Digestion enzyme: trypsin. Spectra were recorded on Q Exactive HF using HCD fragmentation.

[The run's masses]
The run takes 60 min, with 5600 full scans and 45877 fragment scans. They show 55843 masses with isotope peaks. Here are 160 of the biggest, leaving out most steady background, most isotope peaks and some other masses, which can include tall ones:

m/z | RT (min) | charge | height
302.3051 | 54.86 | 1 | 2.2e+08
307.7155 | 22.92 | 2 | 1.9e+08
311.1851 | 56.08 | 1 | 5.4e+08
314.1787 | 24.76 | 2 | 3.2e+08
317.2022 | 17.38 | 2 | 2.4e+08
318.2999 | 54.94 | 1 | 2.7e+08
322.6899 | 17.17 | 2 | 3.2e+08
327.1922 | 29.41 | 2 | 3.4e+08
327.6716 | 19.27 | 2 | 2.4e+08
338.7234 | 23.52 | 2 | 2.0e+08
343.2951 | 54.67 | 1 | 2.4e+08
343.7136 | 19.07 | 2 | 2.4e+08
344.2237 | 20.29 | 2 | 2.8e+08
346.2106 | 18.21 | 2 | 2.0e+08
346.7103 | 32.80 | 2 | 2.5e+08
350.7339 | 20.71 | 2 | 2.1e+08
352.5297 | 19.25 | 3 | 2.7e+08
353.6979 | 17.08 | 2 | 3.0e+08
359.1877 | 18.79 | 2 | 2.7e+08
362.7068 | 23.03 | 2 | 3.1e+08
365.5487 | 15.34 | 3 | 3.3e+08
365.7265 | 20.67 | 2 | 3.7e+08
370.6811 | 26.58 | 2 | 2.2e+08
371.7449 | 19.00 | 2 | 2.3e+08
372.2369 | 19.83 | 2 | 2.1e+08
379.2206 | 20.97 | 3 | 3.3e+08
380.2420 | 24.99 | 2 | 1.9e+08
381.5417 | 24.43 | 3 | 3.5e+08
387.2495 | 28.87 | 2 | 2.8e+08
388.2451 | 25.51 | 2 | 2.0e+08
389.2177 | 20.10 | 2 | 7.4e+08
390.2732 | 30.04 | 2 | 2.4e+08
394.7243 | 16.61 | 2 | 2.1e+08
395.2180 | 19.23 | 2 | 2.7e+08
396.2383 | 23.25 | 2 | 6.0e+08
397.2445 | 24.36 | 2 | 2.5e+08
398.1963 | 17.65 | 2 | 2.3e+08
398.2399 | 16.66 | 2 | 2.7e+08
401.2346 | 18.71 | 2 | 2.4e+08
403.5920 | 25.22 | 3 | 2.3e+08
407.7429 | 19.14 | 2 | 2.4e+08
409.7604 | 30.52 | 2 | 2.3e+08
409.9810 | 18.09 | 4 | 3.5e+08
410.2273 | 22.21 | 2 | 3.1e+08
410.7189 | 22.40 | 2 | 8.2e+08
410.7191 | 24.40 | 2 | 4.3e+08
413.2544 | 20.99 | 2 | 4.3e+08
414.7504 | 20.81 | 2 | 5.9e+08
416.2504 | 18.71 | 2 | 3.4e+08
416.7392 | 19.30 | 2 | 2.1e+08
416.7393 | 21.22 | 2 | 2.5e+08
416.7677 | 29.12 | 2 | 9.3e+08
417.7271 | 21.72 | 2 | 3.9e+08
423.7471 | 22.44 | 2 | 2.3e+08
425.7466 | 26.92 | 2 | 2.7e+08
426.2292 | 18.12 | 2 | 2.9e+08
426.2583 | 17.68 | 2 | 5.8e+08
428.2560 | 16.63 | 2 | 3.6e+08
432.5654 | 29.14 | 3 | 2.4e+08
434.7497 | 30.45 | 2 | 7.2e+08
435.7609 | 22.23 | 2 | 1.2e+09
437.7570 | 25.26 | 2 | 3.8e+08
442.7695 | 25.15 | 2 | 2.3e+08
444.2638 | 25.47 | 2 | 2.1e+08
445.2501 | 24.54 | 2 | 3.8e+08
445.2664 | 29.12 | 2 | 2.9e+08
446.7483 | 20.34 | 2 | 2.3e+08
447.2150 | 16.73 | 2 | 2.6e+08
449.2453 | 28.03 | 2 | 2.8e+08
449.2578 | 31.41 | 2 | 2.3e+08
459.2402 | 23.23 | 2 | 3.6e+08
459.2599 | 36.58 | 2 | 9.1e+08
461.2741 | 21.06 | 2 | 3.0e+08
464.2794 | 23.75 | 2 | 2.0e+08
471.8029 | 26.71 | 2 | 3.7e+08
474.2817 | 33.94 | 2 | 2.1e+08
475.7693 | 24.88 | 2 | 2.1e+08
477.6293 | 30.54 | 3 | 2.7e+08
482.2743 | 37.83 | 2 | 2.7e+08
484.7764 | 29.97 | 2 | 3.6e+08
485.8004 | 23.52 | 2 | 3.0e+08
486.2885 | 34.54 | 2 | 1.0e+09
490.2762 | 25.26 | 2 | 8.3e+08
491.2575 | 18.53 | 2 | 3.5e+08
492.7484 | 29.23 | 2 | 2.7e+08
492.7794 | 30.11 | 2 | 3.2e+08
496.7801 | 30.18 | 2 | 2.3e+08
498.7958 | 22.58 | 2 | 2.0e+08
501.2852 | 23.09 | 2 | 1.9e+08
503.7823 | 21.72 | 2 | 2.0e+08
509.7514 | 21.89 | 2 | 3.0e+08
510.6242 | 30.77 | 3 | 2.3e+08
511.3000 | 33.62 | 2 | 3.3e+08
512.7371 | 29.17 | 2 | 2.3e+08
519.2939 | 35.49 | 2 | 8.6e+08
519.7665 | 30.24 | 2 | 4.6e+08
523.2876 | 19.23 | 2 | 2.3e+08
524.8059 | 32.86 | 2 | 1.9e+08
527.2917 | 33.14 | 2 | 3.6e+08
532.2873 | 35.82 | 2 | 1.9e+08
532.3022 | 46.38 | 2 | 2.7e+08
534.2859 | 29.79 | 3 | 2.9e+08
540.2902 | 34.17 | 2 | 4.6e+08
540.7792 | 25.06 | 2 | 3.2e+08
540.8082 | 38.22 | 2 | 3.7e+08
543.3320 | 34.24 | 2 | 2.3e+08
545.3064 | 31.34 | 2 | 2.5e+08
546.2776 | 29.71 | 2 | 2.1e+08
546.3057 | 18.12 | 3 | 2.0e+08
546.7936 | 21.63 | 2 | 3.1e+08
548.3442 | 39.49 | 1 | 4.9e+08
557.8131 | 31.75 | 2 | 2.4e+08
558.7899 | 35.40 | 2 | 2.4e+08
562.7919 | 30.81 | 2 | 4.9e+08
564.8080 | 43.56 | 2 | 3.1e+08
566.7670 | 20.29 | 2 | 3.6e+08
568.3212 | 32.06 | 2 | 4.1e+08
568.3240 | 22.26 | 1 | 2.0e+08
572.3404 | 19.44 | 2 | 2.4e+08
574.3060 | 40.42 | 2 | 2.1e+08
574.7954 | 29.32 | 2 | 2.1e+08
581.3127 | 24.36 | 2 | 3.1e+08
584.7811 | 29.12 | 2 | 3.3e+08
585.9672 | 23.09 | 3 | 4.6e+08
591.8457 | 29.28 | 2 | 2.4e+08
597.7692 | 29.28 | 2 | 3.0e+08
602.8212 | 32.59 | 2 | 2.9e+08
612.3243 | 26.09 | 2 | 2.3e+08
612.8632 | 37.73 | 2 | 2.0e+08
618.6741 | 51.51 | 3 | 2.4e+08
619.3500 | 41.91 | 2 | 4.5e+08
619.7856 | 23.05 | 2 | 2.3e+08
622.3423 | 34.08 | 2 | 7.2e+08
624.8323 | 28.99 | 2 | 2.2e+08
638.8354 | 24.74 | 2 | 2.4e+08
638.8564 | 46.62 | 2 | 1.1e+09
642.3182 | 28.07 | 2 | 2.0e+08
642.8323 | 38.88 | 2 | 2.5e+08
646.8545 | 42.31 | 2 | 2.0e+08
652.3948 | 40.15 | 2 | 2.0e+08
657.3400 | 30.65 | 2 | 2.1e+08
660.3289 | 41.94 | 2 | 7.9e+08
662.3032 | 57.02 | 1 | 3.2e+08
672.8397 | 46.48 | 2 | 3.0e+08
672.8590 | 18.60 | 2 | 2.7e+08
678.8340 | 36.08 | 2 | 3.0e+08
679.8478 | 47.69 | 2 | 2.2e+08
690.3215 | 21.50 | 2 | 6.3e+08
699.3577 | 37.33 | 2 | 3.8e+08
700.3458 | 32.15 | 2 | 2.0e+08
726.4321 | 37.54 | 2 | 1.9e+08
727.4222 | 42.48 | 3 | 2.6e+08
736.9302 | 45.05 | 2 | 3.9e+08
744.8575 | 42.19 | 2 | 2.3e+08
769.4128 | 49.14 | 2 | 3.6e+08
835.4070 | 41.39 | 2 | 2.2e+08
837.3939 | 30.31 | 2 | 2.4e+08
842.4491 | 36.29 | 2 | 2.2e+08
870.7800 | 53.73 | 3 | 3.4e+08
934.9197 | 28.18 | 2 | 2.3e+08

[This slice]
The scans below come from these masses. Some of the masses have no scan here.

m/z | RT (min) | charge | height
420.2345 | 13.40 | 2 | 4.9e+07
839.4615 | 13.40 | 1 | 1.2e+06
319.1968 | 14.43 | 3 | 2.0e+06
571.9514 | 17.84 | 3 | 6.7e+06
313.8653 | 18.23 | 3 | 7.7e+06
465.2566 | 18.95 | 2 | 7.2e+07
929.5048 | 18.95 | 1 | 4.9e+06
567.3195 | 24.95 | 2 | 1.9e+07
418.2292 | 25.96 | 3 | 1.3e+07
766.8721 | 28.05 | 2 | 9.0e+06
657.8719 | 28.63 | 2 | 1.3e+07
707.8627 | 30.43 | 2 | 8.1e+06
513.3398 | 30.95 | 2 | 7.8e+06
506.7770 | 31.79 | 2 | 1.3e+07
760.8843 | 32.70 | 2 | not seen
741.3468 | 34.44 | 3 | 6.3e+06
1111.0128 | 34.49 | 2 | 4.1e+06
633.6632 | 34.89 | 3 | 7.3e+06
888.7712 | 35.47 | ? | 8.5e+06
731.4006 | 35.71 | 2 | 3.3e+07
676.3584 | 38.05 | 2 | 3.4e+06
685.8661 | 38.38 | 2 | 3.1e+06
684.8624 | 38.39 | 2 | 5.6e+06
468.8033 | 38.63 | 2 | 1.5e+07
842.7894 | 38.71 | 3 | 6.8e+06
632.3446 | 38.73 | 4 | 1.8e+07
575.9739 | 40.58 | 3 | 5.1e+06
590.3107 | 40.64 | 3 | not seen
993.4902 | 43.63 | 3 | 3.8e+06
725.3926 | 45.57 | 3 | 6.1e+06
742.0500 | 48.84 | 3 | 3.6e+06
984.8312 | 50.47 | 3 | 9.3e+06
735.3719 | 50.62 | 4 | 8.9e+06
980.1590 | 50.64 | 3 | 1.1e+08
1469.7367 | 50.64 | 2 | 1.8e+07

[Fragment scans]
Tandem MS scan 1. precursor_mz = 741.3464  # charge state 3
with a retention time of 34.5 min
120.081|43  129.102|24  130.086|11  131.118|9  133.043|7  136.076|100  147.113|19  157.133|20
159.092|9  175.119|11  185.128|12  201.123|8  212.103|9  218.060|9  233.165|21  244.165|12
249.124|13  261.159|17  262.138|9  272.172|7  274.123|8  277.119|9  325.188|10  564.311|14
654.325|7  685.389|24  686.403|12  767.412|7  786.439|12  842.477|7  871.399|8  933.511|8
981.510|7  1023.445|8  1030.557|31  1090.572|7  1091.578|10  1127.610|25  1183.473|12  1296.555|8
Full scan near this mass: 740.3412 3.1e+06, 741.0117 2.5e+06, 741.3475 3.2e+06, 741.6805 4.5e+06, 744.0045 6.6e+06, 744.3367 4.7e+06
Rank 1: GC[+57.0215]EQNDLNYPPFTPNIVDK isolated at M+1
Conf.: good
Ion assignments: 120.081: imm(F), 129.102: y1-H2O, 130.086: y1-NH3, 133.043: imm(C(cam)), 136.076: imm(Y), 147.113: y1, 212.103: internal PN, 218.060: b2, 249.124: internal FT, 262.138: y2, 325.188: internal PNI, 564.311: y10^2+, 654.325: internal PPFTPN, 685.389: y6, 786.439: y7, 933.511: y8, 1030.557: y9, 1127.610: y10

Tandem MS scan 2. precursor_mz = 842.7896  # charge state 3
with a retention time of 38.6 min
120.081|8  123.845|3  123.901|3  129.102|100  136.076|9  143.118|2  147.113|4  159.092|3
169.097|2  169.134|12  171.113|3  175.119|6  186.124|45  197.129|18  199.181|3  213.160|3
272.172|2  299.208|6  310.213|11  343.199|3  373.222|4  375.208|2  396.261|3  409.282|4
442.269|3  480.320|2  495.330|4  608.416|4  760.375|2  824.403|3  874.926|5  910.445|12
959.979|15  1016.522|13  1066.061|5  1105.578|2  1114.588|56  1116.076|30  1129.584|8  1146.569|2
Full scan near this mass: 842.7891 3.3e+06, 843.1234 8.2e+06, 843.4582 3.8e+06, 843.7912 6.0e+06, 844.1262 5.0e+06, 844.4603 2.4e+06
Rank 1: LGKPVIVATQMLESMTSNPRPTR
Conf.: fair
Runners-up: LGKPVIVATQMLESM[+15.9949]TANPRPTR (speculative)
Another sequence also explains some of the peaks.
Ion assignments for the first candidate: 143.118: a2, 171.113: b2, 175.119: y1, 299.208: b3, 310.213: internal PVI, 373.222: y3, 396.261: b4, 409.282: internal PVIV, 480.320: internal PVIVA, 495.330: b5, 608.416: b6, 760.375: y13^2+, 824.403: y14^2+, 874.926: y15^2+, 910.445: y16^2+, 959.979: y17^2+, 1016.522: y18^2+, 1066.061: y19^2+, 1105.578: y20-H2O^2+, 1114.588: y20^2+, 1146.569: y10

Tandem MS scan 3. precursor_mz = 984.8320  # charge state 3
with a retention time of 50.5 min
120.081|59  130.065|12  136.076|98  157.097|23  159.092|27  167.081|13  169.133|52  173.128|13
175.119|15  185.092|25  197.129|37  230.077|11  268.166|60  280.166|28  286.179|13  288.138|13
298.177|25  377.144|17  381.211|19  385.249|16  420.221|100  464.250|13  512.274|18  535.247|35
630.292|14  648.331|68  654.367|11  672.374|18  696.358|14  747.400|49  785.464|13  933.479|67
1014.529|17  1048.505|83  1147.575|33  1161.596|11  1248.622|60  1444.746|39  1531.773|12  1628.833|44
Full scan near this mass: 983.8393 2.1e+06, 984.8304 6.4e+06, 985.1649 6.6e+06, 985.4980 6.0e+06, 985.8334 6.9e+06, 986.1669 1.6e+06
Rank 1: ATLVC[+71.0371]LINDFYPSPVTVDWVIDGSTR
Conf.: fair
Ion assignments: 120.081: imm(F), 136.076: imm(Y), 157.097: internal PS-CO, 159.092: imm(W), 167.081: internal PS-H2O, 169.133: internal PV-CO, 175.119: y1, 185.092: internal PS, 197.129: internal PV, 230.077: internal ND, 268.166: b3-H2O, 280.166: internal PVT-H2O, 286.179: b3, 288.138: internal C[+71.0371]L, 298.177: internal PVT, 377.144: internal NDF, 381.211: internal PSPV, 420.221: y4, 512.274: internal PVTVD, 535.247: y5, 648.331: y6, 654.367: b6-H2O, 672.374: b6, 747.400: y7, 785.464: b7, 933.479: y8, 1014.529: b9, 1048.505: y9, 1147.575: y10, 1161.596: b10, 1248.622: y11, 1444.746: y13, 1531.773: y14, 1628.833: y15

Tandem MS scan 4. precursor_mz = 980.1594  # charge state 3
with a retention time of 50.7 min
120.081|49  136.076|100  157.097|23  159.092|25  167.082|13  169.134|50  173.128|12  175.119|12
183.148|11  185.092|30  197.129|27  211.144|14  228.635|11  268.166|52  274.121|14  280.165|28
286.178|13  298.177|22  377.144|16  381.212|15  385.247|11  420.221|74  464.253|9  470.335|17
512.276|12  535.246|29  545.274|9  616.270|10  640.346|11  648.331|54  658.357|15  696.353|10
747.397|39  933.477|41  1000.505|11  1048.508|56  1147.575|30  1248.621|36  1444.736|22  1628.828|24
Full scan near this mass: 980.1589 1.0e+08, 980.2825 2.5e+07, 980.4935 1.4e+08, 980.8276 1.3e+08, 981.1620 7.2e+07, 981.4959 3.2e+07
Rank 1: ATLVC[+57.0215]LINDFYPSPVTVDWVIDGSTR
Conf.: firm
Ion assignments: 120.081: imm(F), 136.076: imm(Y), 157.097: internal PS-CO, 159.092: imm(W), 167.082: internal PS-H2O, 169.134: internal PV-CO, 175.119: y1, 185.092: internal PS, 197.129: internal PV, 268.166: b3-H2O, 274.121: internal C[+57.0215]L, 280.165: internal PVT-H2O, 286.178: b3, 298.177: internal PVT, 377.144: internal NDF, 381.212: internal PSPV, 385.247: b4, 420.221: y4, 535.246: y5, 545.274: b5, 640.346: b6-H2O, 648.331: y6, 658.357: b6, 747.397: y7, 933.477: y8, 1000.505: b9, 1048.508: y9, 1147.575: b10, 1248.621: y11, 1444.736: y13, 1628.828: y15

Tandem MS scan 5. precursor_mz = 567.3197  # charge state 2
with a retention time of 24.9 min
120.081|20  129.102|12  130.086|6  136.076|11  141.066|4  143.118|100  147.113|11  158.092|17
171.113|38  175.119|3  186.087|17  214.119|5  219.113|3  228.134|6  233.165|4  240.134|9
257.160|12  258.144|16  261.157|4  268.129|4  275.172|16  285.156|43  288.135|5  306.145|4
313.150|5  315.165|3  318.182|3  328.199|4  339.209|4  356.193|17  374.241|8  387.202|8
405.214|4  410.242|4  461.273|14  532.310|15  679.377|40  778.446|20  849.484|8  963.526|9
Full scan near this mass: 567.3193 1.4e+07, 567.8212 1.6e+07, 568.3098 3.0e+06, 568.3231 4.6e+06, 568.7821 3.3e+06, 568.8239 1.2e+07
Rank 1: AVNAVFASVQK
Conf.: firm
Ion assignments: 120.081: imm(F), 129.102: y1-H2O, 130.086: y1-NH3, 143.118: a2, 147.113: y1, 158.092: internal NA-CO, 171.113: b2, 186.087: internal NA, 214.119: internal VN, 219.113: internal FA, 228.134: internal VQ, 257.160: a3, 258.144: y2-NH3, 268.129: b3-NH3, 275.172: y2, 285.156: b3, 288.135: internal FAS-H2O, 306.145: internal FAS, 315.165: internal SVQ, 318.182: internal AVF, 328.199: a4, 356.193: b4, 374.241: y3, 405.214: internal VFAS, 461.273: y4, 532.310: y5, 679.377: y6, 778.446: y7, 849.484: y8, 963.526: y9

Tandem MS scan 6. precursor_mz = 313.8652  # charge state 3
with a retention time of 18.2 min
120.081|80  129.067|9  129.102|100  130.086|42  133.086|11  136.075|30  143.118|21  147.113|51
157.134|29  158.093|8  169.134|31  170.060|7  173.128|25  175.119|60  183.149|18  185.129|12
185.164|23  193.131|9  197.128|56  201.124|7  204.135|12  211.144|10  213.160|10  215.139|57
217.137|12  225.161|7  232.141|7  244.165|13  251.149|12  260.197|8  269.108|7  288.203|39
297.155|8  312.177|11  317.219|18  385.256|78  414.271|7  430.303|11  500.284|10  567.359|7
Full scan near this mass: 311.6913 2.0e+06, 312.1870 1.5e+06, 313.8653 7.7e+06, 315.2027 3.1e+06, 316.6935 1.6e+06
Rank 1: KLMHLGLK
Conf.: good
Ion assignments: 129.102: y1-H2O, 130.086: y1-NH3, 147.113: y1, 225.161: b2-NH3, 260.197: y2, 317.219: y3, 430.303: y4, 567.359: y5

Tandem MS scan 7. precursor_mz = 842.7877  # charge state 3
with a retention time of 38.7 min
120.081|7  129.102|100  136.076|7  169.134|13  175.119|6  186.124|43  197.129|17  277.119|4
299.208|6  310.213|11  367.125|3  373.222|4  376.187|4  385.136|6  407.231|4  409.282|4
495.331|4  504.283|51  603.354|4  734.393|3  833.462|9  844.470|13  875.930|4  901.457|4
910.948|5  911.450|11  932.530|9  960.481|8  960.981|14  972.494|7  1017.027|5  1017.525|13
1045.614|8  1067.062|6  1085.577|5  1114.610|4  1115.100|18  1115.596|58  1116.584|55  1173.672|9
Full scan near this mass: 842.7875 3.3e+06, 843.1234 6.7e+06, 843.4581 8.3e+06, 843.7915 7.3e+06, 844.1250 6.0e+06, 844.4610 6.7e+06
Rank 1: LGKPVIVATQMLESMTSNPRPTR
Conf.: speculative
Runners-up: LGKPVIVATQM[+15.9949]LESMTANPRPTR (speculative)
Another sequence also explains some of the peaks.
Ion assignments for the first candidate: 175.119: y1, 299.208: b3, 373.222: y3, 495.331: b5

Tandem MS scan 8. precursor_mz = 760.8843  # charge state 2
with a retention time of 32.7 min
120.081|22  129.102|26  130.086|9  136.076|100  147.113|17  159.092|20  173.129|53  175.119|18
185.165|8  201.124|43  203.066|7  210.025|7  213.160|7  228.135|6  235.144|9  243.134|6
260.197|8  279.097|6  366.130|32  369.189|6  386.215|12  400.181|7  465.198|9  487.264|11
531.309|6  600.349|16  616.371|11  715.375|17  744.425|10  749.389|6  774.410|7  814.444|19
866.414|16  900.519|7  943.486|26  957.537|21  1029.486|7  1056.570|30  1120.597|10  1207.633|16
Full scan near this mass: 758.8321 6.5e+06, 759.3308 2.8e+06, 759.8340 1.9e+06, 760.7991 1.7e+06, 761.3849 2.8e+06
Rank 1: SDYVLEVDITPNR
Conf.: firm
Ion assignments: 136.076: imm(Y), 175.119: y1, 185.165: internal VL-CO, 203.066: b2, 213.160: internal VL, 243.134: internal LE, 279.097: internal DY, 366.130: b3, 369.189: y3-NH3, 386.215: y3, 465.198: b4, 487.264: y4, 600.349: y5, 715.375: y6, 814.444: y7, 943.486: y8, 1056.570: y9

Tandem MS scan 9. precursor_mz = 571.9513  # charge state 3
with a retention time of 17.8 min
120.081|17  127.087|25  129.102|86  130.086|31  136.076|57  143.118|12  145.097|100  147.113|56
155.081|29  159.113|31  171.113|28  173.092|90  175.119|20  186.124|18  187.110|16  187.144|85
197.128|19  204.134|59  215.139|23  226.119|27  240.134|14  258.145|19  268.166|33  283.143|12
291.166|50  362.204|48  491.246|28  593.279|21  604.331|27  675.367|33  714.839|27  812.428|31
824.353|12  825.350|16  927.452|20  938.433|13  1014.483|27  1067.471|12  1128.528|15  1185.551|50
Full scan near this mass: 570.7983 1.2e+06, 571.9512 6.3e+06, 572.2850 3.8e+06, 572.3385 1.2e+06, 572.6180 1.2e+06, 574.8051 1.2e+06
Rank 1: ATIGSVGNSDHALEASGK
Conf.: firm
Ion assignments: 129.102: y1-H2O, 130.086: y1-NH3, 143.118: internal IG-CO, 145.097: a2, 147.113: y1, 155.081: b2-H2O, 171.113: internal IG, 173.092: b2, 186.124: y2-H2O, 187.110: y2-NH3, 187.144: internal TI-CO, 197.128: internal TI-H2O, 204.134: y2, 215.139: internal TI, 240.134: internal IGS-H2O, 258.145: internal IGS, 268.166: b3-H2O, 291.166: y3, 362.204: y4, 491.246: y5, 593.279: y12^2+, 604.331: y6, 675.367: y7, 714.839: y15^2+, 812.428: y8, 927.452: y9, 1014.483: y10, 1128.528: y11, 1185.551: y12

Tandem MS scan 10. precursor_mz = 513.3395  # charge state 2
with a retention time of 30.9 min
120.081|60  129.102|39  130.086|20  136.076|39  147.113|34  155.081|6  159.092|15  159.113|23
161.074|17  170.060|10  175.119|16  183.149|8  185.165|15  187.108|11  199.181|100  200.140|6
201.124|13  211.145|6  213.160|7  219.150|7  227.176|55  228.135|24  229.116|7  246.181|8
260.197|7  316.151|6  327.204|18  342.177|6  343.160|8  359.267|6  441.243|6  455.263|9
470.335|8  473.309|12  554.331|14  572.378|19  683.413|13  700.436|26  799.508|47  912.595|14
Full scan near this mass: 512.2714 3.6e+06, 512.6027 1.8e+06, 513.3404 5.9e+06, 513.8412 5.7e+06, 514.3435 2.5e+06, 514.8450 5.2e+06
Rank 1: ILVQVNLVK
Conf.: firm
Ion assignments: 129.102: y1-H2O, 130.086: y1-NH3, 147.113: y1, 185.165: internal LV-CO, 199.181: a2, 200.140: internal VQ-CO, 213.160: internal LV, 227.176: b2, 228.135: internal VQ, 246.181: y2, 327.204: internal VQV, 342.177: internal QVN, 359.267: y3, 441.243: internal VQVN, 455.263: internal QVNL, 473.309: y4, 572.378: y5, 683.413: y6-NH3, 700.436: y6, 799.508: y7, 912.595: y8

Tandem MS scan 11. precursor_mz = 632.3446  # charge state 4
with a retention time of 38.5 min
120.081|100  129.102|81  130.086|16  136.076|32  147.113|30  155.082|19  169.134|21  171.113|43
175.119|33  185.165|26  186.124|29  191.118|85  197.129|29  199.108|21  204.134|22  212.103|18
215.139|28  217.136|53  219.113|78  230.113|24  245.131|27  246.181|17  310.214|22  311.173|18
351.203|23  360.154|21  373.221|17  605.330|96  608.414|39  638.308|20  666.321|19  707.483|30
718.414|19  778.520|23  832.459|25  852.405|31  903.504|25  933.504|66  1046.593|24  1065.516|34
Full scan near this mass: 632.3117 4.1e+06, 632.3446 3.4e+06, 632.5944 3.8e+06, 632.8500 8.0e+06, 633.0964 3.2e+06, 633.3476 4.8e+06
Rank 1: LGKPVIVATQMLESMTSNPRPTR
Conf.: fair
Runners-up: LGKPVIVATQMLESM[+15.9949]TANPRPTR (speculative)
Another sequence also explains some of the peaks.
Ion assignments for the first candidate: 171.113: b2, 175.119: y1, 373.221: y3, 608.414: b6, 638.308: y11^2+, 707.483: b7, 778.520: b8

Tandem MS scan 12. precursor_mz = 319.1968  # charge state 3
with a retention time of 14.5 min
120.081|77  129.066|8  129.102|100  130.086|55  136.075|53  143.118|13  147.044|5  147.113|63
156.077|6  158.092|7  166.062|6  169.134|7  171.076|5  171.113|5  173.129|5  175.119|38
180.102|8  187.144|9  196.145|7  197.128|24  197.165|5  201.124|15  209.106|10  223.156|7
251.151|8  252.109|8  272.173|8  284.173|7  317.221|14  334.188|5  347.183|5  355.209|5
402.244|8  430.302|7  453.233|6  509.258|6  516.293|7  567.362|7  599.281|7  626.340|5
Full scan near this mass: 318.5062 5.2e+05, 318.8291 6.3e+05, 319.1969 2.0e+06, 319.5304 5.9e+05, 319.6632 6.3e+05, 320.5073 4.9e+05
Compared with scan 6, this peptide measures about 15.99 Da heavier. Recurring here: scan 6's y1, y3, y4 and y5.
Rank 1: KLM[+15.9949]HLGLK
Conf.: firm
Ion assignments: 129.102: y1-H2O, 130.086: y1-NH3, 147.113: y1, 317.221: y3, 430.302: y4, 509.258: b4-NH3, 567.362: y5

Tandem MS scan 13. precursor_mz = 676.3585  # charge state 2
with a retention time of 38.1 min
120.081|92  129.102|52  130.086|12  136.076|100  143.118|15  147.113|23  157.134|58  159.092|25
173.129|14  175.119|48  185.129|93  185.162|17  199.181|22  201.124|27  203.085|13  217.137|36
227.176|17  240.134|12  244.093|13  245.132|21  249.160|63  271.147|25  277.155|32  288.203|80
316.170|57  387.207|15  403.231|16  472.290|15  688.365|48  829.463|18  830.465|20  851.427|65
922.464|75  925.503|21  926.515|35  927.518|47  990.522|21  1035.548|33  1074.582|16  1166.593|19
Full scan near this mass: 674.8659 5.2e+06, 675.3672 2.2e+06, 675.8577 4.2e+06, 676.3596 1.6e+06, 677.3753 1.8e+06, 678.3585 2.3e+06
Rank 1: IAMLAYGIDDLR isolated at M+1
Conf.: firm
Ion assignments: 136.076: imm(Y), 157.134: a2, 175.119: y1, 185.129: b2, 203.085: internal AM, 217.137: internal ML-CO, 245.132: internal ML, 288.203: y2, 316.170: b3, 387.207: internal AMLA, 403.231: y3, 688.365: y6, 851.427: y7, 922.464: y8, 1035.548: y9, 1166.593: y10

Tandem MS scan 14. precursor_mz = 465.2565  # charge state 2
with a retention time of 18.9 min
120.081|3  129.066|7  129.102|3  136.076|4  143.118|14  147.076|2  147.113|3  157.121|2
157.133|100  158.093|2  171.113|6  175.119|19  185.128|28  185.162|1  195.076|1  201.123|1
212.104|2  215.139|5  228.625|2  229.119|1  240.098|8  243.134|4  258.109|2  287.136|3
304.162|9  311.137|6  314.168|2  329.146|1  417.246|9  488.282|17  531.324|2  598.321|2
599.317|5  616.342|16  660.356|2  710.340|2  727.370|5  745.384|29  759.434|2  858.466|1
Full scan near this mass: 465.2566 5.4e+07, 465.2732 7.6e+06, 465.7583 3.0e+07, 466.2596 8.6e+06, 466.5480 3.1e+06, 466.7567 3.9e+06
Rank 1: ALEQALER
Conf.: firm
Ion assignments: 157.133: a2, 158.093: y1-NH3, 175.119: y1, 185.128: b2, 215.139: internal LE-CO, 240.098: internal EQ-H2O, 243.134: internal LE, 258.109: internal EQ, 287.136: y2-NH3, 304.162: y2, 311.137: internal EQA-H2O, 314.168: b3, 329.146: internal EQA, 417.246: y3, 488.282: y4, 599.317: y5-NH3, 616.342: y5, 727.370: y6-H2O, 745.384: y6, 858.466: y7

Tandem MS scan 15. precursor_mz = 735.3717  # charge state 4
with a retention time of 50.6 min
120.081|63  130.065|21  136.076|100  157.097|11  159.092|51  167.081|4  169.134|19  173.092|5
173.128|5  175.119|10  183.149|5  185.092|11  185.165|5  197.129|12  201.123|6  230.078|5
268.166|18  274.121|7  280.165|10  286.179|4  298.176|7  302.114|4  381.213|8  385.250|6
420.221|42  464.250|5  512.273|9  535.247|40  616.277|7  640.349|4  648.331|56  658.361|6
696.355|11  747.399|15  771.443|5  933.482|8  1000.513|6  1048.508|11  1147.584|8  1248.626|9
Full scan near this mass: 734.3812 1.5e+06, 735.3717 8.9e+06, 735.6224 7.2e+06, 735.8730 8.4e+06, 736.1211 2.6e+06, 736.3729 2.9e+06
Same neutral mass as scan 4, at another charge and at about the same time. The peaks in common include that scan's y1, y4, y5, y6, y7, y8, y9 and y11.
Rank 1: ATLVC[+57.0215]LINDFYPSPVTVDWVIDGSTR
Conf.: firm
Ion assignments: 120.081: imm(F), 136.076: imm(Y), 157.097: internal PS-CO, 159.092: imm(W), 167.081: internal PS-H2O, 169.134: internal PV-CO, 173.092: b2, 173.128: internal VT-CO, 175.119: y1, 185.092: internal PS, 197.129: internal PV, 201.123: internal VT, 230.078: internal ND, 268.166: b3-H2O, 274.121: internal C[+57.0215]L, 280.165: internal PVT-H2O, 286.179: b3, 298.176: internal PVT, 302.114: internal DW, 381.213: internal PSPV, 385.250: b4, 420.221: y4, 512.273: internal PVTVD, 535.247: y5, 640.349: b6-H2O, 648.331: y6, 658.361: b6, 747.399: y7, 771.443: b7, 933.482: y8, 1000.513: b9, 1048.508: y9, 1147.584: b10, 1248.626: y11

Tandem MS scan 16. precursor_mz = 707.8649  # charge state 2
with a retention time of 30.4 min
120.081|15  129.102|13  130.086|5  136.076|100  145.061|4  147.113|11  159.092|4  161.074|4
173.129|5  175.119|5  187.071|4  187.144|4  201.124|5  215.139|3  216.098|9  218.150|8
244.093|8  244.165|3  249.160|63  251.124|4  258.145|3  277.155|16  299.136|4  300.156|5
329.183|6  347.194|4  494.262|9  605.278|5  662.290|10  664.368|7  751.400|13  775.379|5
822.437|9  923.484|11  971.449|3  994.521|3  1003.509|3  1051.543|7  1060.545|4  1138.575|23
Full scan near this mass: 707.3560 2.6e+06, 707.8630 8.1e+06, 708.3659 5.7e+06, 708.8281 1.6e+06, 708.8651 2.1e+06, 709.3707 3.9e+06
Rank 1: YLSGATASGLFEAK
Conf.: firm
Ion assignments: 120.081: imm(F), 129.102: y1-H2O, 130.086: y1-NH3, 136.076: imm(Y), 145.061: internal SG, 147.113: y1, 201.124: y2-NH3, 216.098: internal SGA, 218.150: y2, 249.160: a2, 258.145: internal LSG, 277.155: b2, 329.183: y3-H2O, 347.194: y3, 494.262: y4, 664.368: y6, 751.400: y7, 822.437: y8, 923.484: y9, 994.521: y10, 1051.543: y11, 1138.575: y12

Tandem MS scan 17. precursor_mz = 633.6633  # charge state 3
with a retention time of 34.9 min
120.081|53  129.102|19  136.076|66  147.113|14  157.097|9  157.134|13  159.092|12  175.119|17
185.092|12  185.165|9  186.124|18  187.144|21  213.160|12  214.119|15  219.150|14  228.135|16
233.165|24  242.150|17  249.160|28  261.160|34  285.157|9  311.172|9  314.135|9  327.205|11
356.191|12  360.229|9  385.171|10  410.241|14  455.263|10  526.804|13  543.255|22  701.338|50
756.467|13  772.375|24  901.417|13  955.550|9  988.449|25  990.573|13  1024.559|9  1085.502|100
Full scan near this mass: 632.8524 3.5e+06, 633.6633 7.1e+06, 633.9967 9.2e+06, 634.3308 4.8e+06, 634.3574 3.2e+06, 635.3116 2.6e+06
Rank 1: AGLNVLFVPSEAPYHER
Conf.: firm
Ion assignments: 120.081: imm(F), 136.076: imm(Y), 157.097: internal PS-CO, 175.119: y1, 185.092: internal PS, 185.165: internal VL-CO, 186.124: internal NV-CO, 213.160: internal VL, 214.119: internal NV, 228.135: internal LN, 233.165: internal LF-CO, 242.150: b3, 261.160: internal LF, 285.157: internal GLN, 314.135: internal PSE, 327.205: internal LNV, 356.191: b4, 360.229: internal VLF, 385.171: internal PSEA, 455.263: b5, 543.255: y9^2+, 701.338: y5, 772.375: y6, 901.417: y7, 988.449: y8, 1085.502: y9

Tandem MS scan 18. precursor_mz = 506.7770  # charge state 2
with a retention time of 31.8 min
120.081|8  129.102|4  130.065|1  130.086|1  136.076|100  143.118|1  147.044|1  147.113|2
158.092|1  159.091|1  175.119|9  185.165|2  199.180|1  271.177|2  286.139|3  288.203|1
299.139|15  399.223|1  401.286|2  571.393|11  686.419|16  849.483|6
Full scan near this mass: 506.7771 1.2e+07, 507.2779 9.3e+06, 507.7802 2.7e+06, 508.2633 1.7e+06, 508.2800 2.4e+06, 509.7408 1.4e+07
Rank 1: YYDGLLLR
Conf.: firm
Ion assignments: 136.076: imm(Y), 158.092: y1-NH3, 175.119: y1, 271.177: y2-NH3, 286.139: internal DGL, 288.203: y2, 299.139: a2, 399.223: internal DGLL, 401.286: y3, 571.393: y5, 686.419: y6, 849.483: y7

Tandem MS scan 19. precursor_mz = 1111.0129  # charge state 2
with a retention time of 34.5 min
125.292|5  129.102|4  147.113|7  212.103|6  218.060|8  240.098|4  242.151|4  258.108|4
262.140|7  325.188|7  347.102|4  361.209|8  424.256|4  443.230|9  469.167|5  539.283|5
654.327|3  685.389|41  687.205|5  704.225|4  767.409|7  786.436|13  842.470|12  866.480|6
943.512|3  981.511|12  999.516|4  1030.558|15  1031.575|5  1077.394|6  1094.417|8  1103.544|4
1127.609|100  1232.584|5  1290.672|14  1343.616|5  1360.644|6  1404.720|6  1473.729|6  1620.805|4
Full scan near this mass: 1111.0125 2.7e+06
Rank 1: GC[+57.0215]EQNDLNYPPFTPNIVDK
Conf.: firm
Ion assignments: 129.102: y1-H2O, 147.113: y1, 212.103: internal PN, 218.060: b2, 240.098: internal EQ-H2O, 258.108: internal EQ, 262.140: y2, 325.188: internal PNI, 347.102: b3, 361.209: y3, 424.256: internal PNIV, 443.230: internal PPFT, 539.283: internal PNIVD, 654.327: internal PPFTPN, 685.389: y6, 687.205: b6-NH3, 704.225: b6, 786.436: y7, 1030.558: y9, 1077.394: b9-NH3, 1094.417: b9, 1127.609: y10, 1290.672: y11, 1404.720: y12

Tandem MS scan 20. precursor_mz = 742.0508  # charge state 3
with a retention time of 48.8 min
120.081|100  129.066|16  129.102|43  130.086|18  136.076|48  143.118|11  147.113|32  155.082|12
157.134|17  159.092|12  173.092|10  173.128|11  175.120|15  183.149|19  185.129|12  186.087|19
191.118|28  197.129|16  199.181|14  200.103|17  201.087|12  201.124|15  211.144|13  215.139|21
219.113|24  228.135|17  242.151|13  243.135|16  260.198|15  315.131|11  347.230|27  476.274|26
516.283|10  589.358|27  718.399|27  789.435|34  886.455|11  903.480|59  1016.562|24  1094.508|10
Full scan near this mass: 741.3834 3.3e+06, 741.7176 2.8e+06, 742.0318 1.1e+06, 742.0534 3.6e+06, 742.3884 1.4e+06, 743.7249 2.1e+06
Rank 1: FATTLNQGMELLNAEIESLK isolated at M+2
Conf.: good
Ion assignments: 120.081: imm(F), 129.102: y1-H2O, 130.086: y1-NH3, 147.113: y1, 155.082: internal AT-H2O, 173.092: internal AT, 173.128: internal SL-CO, 186.087: internal QG, 191.118: a2, 197.129: internal TL-H2O, 201.087: internal AE, 201.124: internal SL, 215.139: internal TL, 219.113: b2, 228.135: internal LN, 243.135: internal EL, 260.198: y2, 315.131: internal NAE, 347.230: y3, 476.274: y4, 516.283: b5-H2O, 589.358: y5, 718.399: y6, 789.435: y7, 886.455: y8-NH3, 903.480: y8, 1016.562: y9

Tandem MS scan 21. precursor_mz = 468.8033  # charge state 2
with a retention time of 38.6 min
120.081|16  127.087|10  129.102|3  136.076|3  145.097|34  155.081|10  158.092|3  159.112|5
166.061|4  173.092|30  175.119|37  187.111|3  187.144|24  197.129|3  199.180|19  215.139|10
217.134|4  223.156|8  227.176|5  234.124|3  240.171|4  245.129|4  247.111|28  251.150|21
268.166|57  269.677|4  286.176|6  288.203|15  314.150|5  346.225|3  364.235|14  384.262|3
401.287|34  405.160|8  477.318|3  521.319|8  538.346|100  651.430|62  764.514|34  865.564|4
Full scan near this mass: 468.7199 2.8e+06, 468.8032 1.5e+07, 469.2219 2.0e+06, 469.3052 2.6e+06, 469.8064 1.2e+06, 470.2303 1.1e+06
Rank 1: ATLIHLLR
Conf.: firm
Ion assignments: 145.097: a2, 155.081: b2-H2O, 158.092: y1-NH3, 173.092: b2, 175.119: y1, 187.144: internal TL-CO, 197.129: internal TL-H2O, 199.180: internal LI-CO, 215.139: internal TL, 223.156: internal IH-CO, 227.176: internal LI, 251.150: internal IH, 268.166: b3-H2O, 269.677: y4^2+, 286.176: b3, 288.203: y2, 364.235: internal LIH, 384.262: y3-NH3, 401.287: y3, 477.318: internal LIHL, 521.319: y4-NH3, 538.346: y4, 651.430: y5, 764.514: y6, 865.564: y7

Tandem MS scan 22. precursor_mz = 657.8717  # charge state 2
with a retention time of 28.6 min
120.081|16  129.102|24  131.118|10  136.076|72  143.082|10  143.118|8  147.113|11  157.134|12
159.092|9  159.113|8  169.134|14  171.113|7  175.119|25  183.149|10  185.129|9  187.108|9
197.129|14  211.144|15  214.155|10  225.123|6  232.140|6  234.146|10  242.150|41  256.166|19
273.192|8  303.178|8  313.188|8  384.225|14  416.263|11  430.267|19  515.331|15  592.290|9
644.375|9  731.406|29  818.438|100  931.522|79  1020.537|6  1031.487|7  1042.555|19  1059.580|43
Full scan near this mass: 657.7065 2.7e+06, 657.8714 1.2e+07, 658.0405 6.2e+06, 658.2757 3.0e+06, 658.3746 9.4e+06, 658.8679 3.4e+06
Rank 1: AAIQLSSEVLQR
Conf.: firm
Ion assignments: 143.082: b2, 157.134: internal AI-CO, 175.119: y1, 185.129: internal AI, 214.155: internal IQ-CO, 242.150: internal IQ, 256.166: b3, 303.178: y2, 313.188: internal AIQ, 384.225: b4, 416.263: y3, 515.331: y4, 644.375: y5, 731.406: y6, 818.438: y7, 931.522: y8, 1042.555: y9-NH3, 1059.580: y9

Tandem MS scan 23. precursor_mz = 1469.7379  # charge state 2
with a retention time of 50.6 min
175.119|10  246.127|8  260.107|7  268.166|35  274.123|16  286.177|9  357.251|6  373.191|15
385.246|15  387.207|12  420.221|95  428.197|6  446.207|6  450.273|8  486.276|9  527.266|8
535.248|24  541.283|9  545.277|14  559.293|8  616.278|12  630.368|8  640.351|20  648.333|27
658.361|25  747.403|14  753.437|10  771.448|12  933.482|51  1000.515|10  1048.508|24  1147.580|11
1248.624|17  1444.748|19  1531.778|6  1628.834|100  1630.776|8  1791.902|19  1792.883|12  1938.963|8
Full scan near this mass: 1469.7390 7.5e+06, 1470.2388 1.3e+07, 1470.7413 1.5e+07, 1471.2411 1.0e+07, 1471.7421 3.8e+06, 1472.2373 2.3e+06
The same neutral mass as scan 15, in a different charge state and at about the same time. Shared peaks include scan 15's y1, y4, y5, y6, y7, y8, y9 and y11.
Rank 1: ATLVC[+57.0215]LINDFYPSPVTVDWVIDGSTR
Conf.: firm
Ion assignments: 175.119: y1, 246.127: internal C[+57.0215]L-CO, 260.107: internal VC[+57.0215], 268.166: b3-H2O, 274.123: internal C[+57.0215]L, 286.177: b3, 357.251: a4, 373.191: internal LVC[+57.0215], 385.246: b4, 387.207: internal C[+57.0215]LI, 420.221: y4, 486.276: internal LVC[+57.0215]L, 527.266: b5-H2O, 535.248: y5, 545.277: b5, 630.368: a6, 640.351: b6-H2O, 648.333: y6, 658.361: b6, 747.403: y7, 753.437: b7-H2O, 771.448: b7, 933.482: y8, 1000.515: b9, 1048.508: y9, 1147.580: b10, 1248.624: y11, 1444.748: y13, 1531.778: y14, 1628.834: y15, 1791.902: b16, 1938.963: y17

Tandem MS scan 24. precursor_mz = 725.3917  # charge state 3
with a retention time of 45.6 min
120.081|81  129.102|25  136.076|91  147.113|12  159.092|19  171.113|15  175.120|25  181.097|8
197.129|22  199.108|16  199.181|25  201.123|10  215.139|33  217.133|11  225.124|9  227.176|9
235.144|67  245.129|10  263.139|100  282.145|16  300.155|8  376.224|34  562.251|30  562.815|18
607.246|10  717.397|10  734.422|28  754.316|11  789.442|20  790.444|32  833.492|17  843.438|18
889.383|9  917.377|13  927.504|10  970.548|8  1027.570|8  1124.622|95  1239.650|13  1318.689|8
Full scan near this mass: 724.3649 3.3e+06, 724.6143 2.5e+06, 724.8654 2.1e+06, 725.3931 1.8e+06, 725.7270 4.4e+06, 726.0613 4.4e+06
Rank 1: YVIIPTTFDPGHVGEFLLR
Conf.: firm
Ion assignments: 120.081: imm(F), 136.076: imm(Y), 171.113: internal PT-CO, 175.120: y1, 181.097: internal PT-H2O, 199.108: internal PT, 199.181: internal II-CO, 227.176: internal II, 235.144: a2, 245.129: b2-H2O, 263.139: b2, 282.145: internal PTT-H2O, 300.155: internal PTT, 376.224: b3, 562.251: internal PTTFD, 562.815: y10^2+, 717.397: y6-NH3, 734.422: y6, 833.492: y7, 843.438: y15^2+, 970.548: y8, 1027.570: y9, 1124.622: y10, 1239.650: y11

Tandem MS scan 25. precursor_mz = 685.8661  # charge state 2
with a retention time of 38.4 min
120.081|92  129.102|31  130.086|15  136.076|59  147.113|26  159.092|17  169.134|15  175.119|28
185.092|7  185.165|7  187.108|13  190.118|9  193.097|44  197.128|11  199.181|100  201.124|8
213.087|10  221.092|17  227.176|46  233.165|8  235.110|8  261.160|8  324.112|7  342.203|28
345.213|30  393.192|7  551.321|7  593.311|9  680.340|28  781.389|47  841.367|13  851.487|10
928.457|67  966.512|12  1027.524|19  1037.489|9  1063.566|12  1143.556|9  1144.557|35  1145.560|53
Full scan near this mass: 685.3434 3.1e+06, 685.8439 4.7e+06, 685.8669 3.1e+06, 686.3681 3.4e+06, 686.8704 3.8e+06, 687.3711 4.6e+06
Rank 1: LLDVFTSTVMSR isolated at M+2
Conf.: firm
Ion assignments: 120.081: imm(F), 175.119: y1, 199.181: a2, 201.124: internal TV, 227.176: b2, 342.203: b3, 393.192: y3, 593.311: y5, 680.340: y6, 781.389: y7, 928.457: y8, 1027.524: y9

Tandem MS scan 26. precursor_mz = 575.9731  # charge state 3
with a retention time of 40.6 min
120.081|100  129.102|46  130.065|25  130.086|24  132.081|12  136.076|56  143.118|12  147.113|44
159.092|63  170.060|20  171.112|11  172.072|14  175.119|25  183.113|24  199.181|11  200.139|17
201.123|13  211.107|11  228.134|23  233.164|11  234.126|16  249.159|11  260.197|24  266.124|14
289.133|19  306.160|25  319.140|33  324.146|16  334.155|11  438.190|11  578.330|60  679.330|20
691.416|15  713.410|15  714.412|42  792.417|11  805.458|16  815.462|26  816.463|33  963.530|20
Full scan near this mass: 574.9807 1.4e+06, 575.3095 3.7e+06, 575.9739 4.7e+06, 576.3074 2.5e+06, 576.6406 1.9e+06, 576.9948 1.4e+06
Rank 1: LNWHQLENIGNFIK
Conf.: firm
Ion assignments: 120.081: imm(F), 129.102: y1-H2O, 130.086: y1-NH3, 143.118: internal IG-CO, 147.113: y1, 159.092: imm(W), 171.112: internal IG, 172.072: internal GN, 200.139: a2, 211.107: b2-NH3, 228.134: b2, 260.197: y2, 266.124: internal HQ, 319.140: internal GNF, 324.146: internal WH, 438.190: internal NWH, 578.330: y5, 679.330: b5, 691.416: y6, 792.417: b6, 805.458: y7

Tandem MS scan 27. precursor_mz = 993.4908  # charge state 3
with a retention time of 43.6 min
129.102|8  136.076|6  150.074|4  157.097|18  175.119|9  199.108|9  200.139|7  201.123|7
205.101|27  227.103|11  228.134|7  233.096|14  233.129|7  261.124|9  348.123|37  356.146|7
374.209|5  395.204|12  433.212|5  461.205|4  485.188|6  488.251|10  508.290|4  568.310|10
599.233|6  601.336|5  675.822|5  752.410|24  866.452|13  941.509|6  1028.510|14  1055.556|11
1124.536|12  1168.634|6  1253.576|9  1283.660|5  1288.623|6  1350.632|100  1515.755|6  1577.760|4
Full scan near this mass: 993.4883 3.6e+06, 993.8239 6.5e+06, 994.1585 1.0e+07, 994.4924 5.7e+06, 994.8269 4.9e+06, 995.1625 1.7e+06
Rank 1: TMDIGGDKPLPYLNIPEEENPFLGYR
Conf.: firm
Ion assignments: 136.076: imm(Y), 175.119: y1, 199.108: internal PE-CO, 200.139: internal LN-CO, 205.101: a2, 227.103: internal PE, 228.134: internal LN, 233.096: b2, 233.129: internal PY-CO, 261.124: internal PY, 348.123: b3, 356.146: internal PEE, 374.209: internal LPY, 395.204: y3, 433.212: a4, 461.205: b4, 485.188: internal PEEE, 488.251: internal PYLN, 508.290: y4, 599.233: internal PEEEN, 601.336: internal PYLNI, 675.822: y11^2+, 752.410: y6, 866.452: y7, 1028.510: b10, 1124.536: y9, 1253.576: y10, 1288.623: b12, 1350.632: y11, 1515.755: b14, 1577.760: y13

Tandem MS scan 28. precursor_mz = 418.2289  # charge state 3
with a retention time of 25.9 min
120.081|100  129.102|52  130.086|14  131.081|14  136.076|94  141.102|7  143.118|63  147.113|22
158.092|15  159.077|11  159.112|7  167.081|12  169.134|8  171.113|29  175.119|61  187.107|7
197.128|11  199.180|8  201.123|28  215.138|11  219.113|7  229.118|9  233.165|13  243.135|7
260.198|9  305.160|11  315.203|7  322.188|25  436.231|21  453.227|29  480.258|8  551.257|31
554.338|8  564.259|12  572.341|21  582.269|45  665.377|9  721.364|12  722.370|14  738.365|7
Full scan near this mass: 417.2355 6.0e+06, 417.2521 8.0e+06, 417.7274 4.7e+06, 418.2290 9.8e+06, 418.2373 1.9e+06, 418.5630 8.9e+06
Rank 1: KSVVTGVEMFR
Conf.: firm
Ion assignments: 120.081: imm(F), 158.092: y1-NH3, 175.119: y1, 305.160: y2-NH3, 315.203: b3, 322.188: y2, 453.227: y3, 564.259: y4-H2O, 572.341: b6, 582.269: y4, 738.365: y6

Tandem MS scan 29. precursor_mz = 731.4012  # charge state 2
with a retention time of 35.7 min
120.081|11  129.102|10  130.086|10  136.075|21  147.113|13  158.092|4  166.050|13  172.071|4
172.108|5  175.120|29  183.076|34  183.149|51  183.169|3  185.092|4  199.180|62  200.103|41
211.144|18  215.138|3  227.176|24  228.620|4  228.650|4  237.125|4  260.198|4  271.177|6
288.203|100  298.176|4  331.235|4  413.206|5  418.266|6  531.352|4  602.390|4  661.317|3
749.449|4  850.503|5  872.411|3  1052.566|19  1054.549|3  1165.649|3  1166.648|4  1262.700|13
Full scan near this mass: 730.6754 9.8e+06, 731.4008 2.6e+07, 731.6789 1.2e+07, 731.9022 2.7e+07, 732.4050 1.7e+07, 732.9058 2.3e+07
Rank 1: AQPLSDTFALSAIK
Conf.: firm
Ion assignments: 120.081: imm(F), 129.102: y1-H2O, 130.086: y1-NH3, 147.113: y1, 172.108: a2, 183.076: b2-NH3, 200.103: b2, 260.198: y2, 298.176: internal PLS, 331.235: y3, 413.206: internal PLSD, 418.266: y4, 531.352: y5, 602.390: y6, 661.317: internal PLSDTF, 749.449: y7, 850.503: y8, 1052.566: y10, 1165.649: y11, 1166.648: y11 isotope, 1262.700: y12

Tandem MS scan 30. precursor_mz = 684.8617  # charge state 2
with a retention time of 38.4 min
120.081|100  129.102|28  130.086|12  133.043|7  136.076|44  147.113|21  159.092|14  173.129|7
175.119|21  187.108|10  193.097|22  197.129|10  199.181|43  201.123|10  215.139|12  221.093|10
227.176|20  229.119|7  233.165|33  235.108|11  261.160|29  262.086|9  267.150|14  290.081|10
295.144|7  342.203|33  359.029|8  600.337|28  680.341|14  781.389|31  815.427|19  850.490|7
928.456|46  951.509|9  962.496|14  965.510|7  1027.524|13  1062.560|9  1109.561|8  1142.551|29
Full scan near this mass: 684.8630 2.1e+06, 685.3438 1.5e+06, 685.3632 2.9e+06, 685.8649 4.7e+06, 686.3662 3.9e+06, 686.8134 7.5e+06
Rank 1: LLDVFTSTVMSR
Conf.: firm
Ion assignments: 120.081: imm(F), 173.129: internal TV-CO, 175.119: y1, 199.181: a2, 201.123: internal TV, 227.176: b2, 229.119: internal LD, 342.203: b3, 680.341: y6, 781.389: y7, 928.456: y8, 1027.524: y9, 1142.551: y10
Likely also present: IFFFGSAPGVAEK (2+, m/z 685.36): 147.113: y1, 261.160: b2, 600.337: y6, 815.427: y9, 962.496: y10, 1109.561: y11

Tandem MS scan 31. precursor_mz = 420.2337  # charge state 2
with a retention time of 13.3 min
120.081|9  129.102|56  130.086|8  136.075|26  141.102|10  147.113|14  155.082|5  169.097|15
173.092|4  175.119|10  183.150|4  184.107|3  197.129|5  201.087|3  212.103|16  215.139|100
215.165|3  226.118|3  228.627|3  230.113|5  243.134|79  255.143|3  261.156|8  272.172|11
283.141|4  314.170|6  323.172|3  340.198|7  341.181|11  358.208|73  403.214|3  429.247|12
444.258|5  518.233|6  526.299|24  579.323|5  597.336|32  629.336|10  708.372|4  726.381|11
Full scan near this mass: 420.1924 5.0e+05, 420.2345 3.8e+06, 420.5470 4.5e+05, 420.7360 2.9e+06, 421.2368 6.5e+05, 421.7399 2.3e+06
Rank 1: LEAPAPNK
Conf.: firm
Ion assignments: 129.102: y1-H2O, 130.086: y1-NH3, 141.102: internal AP-CO, 147.113: y1, 169.097: internal AP, 173.092: internal EA-CO, 184.107: internal PN-CO, 201.087: internal EA, 212.103: internal PN, 215.139: a2, 243.134: b2, 255.143: y5-NH3^2+, 261.156: y2, 283.141: internal APN, 314.170: b3, 340.198: y3-H2O, 341.181: y3-NH3, 358.208: y3, 429.247: y4, 526.299: y5, 597.336: y6, 708.372: y7-H2O, 726.381: y7

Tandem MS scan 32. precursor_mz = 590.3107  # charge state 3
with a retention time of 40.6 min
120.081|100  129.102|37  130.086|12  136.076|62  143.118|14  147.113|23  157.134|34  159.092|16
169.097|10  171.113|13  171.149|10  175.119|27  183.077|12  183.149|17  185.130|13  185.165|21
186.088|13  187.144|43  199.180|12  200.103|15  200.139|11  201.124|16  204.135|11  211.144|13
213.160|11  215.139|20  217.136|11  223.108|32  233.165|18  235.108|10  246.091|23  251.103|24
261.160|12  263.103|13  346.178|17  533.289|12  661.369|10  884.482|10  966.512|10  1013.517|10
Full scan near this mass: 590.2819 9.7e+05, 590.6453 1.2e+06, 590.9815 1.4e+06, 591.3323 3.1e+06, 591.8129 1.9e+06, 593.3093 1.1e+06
Rank 1: MNIGQVLETHLGMAVR
Conf.: fair
Ion assignments: 175.119: y1, 246.091: b2, 533.289: y5, 884.482: y8, 1013.517: y9

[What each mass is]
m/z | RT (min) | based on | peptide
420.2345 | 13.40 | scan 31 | LEAPAPNK
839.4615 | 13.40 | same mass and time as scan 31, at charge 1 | LEAPAPNK
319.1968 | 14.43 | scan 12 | KLM[+15.9949]HLGLK
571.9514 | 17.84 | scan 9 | ATIGSVGNSDHALEASGK
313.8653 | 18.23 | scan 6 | KLMHLGLK
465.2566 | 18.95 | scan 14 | ALEQALER
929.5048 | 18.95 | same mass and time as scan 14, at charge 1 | ALEQALER
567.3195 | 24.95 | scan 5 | AVNAVFASVQK
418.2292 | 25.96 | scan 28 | KSVVTGVEMFR
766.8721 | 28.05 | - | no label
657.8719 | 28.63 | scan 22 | AAIQLSSEVLQR
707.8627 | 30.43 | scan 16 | YLSGATASGLFEAK
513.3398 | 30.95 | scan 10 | ILVQVNLVK
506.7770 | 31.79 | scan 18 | YYDGLLLR
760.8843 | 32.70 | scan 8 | SDYVLEVDITPNR
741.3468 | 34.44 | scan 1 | GC[+57.0215]EQNDLNYPPFTPNIVDK isolated at M+1
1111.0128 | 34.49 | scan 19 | GC[+57.0215]EQNDLNYPPFTPNIVDK
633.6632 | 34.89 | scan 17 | AGLNVLFVPSEAPYHER
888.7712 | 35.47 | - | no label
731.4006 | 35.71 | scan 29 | AQPLSDTFALSAIK
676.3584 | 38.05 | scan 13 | IAMLAYGIDDLR isolated at M+1
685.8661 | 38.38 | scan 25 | LLDVFTSTVMSR isolated at M+2
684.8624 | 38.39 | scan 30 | LLDVFTSTVMSR
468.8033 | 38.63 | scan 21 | ATLIHLLR
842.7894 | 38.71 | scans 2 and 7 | LGKPVIVATQMLESMTSNPRPTR (uncertain)
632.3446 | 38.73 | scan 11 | LGKPVIVATQMLESMTSNPRPTR (uncertain)
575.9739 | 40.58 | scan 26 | LNWHQLENIGNFIK
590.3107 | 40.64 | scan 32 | MNIGQVLETHLGMAVR (uncertain)
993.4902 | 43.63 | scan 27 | TMDIGGDKPLPYLNIPEEENPFLGYR
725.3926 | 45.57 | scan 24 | YVIIPTTFDPGHVGEFLLR
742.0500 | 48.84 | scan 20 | FATTLNQGMELLNAEIESLK isolated at M+2
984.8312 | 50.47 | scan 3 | ATLVC[+71.0371]LINDFYPSPVTVDWVIDGSTR (uncertain)
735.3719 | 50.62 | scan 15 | ATLVC[+57.0215]LINDFYPSPVTVDWVIDGSTR
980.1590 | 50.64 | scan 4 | ATLVC[+57.0215]LINDFYPSPVTVDWVIDGSTR
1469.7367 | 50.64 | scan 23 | ATLVC[+57.0215]LINDFYPSPVTVDWVIDGSTR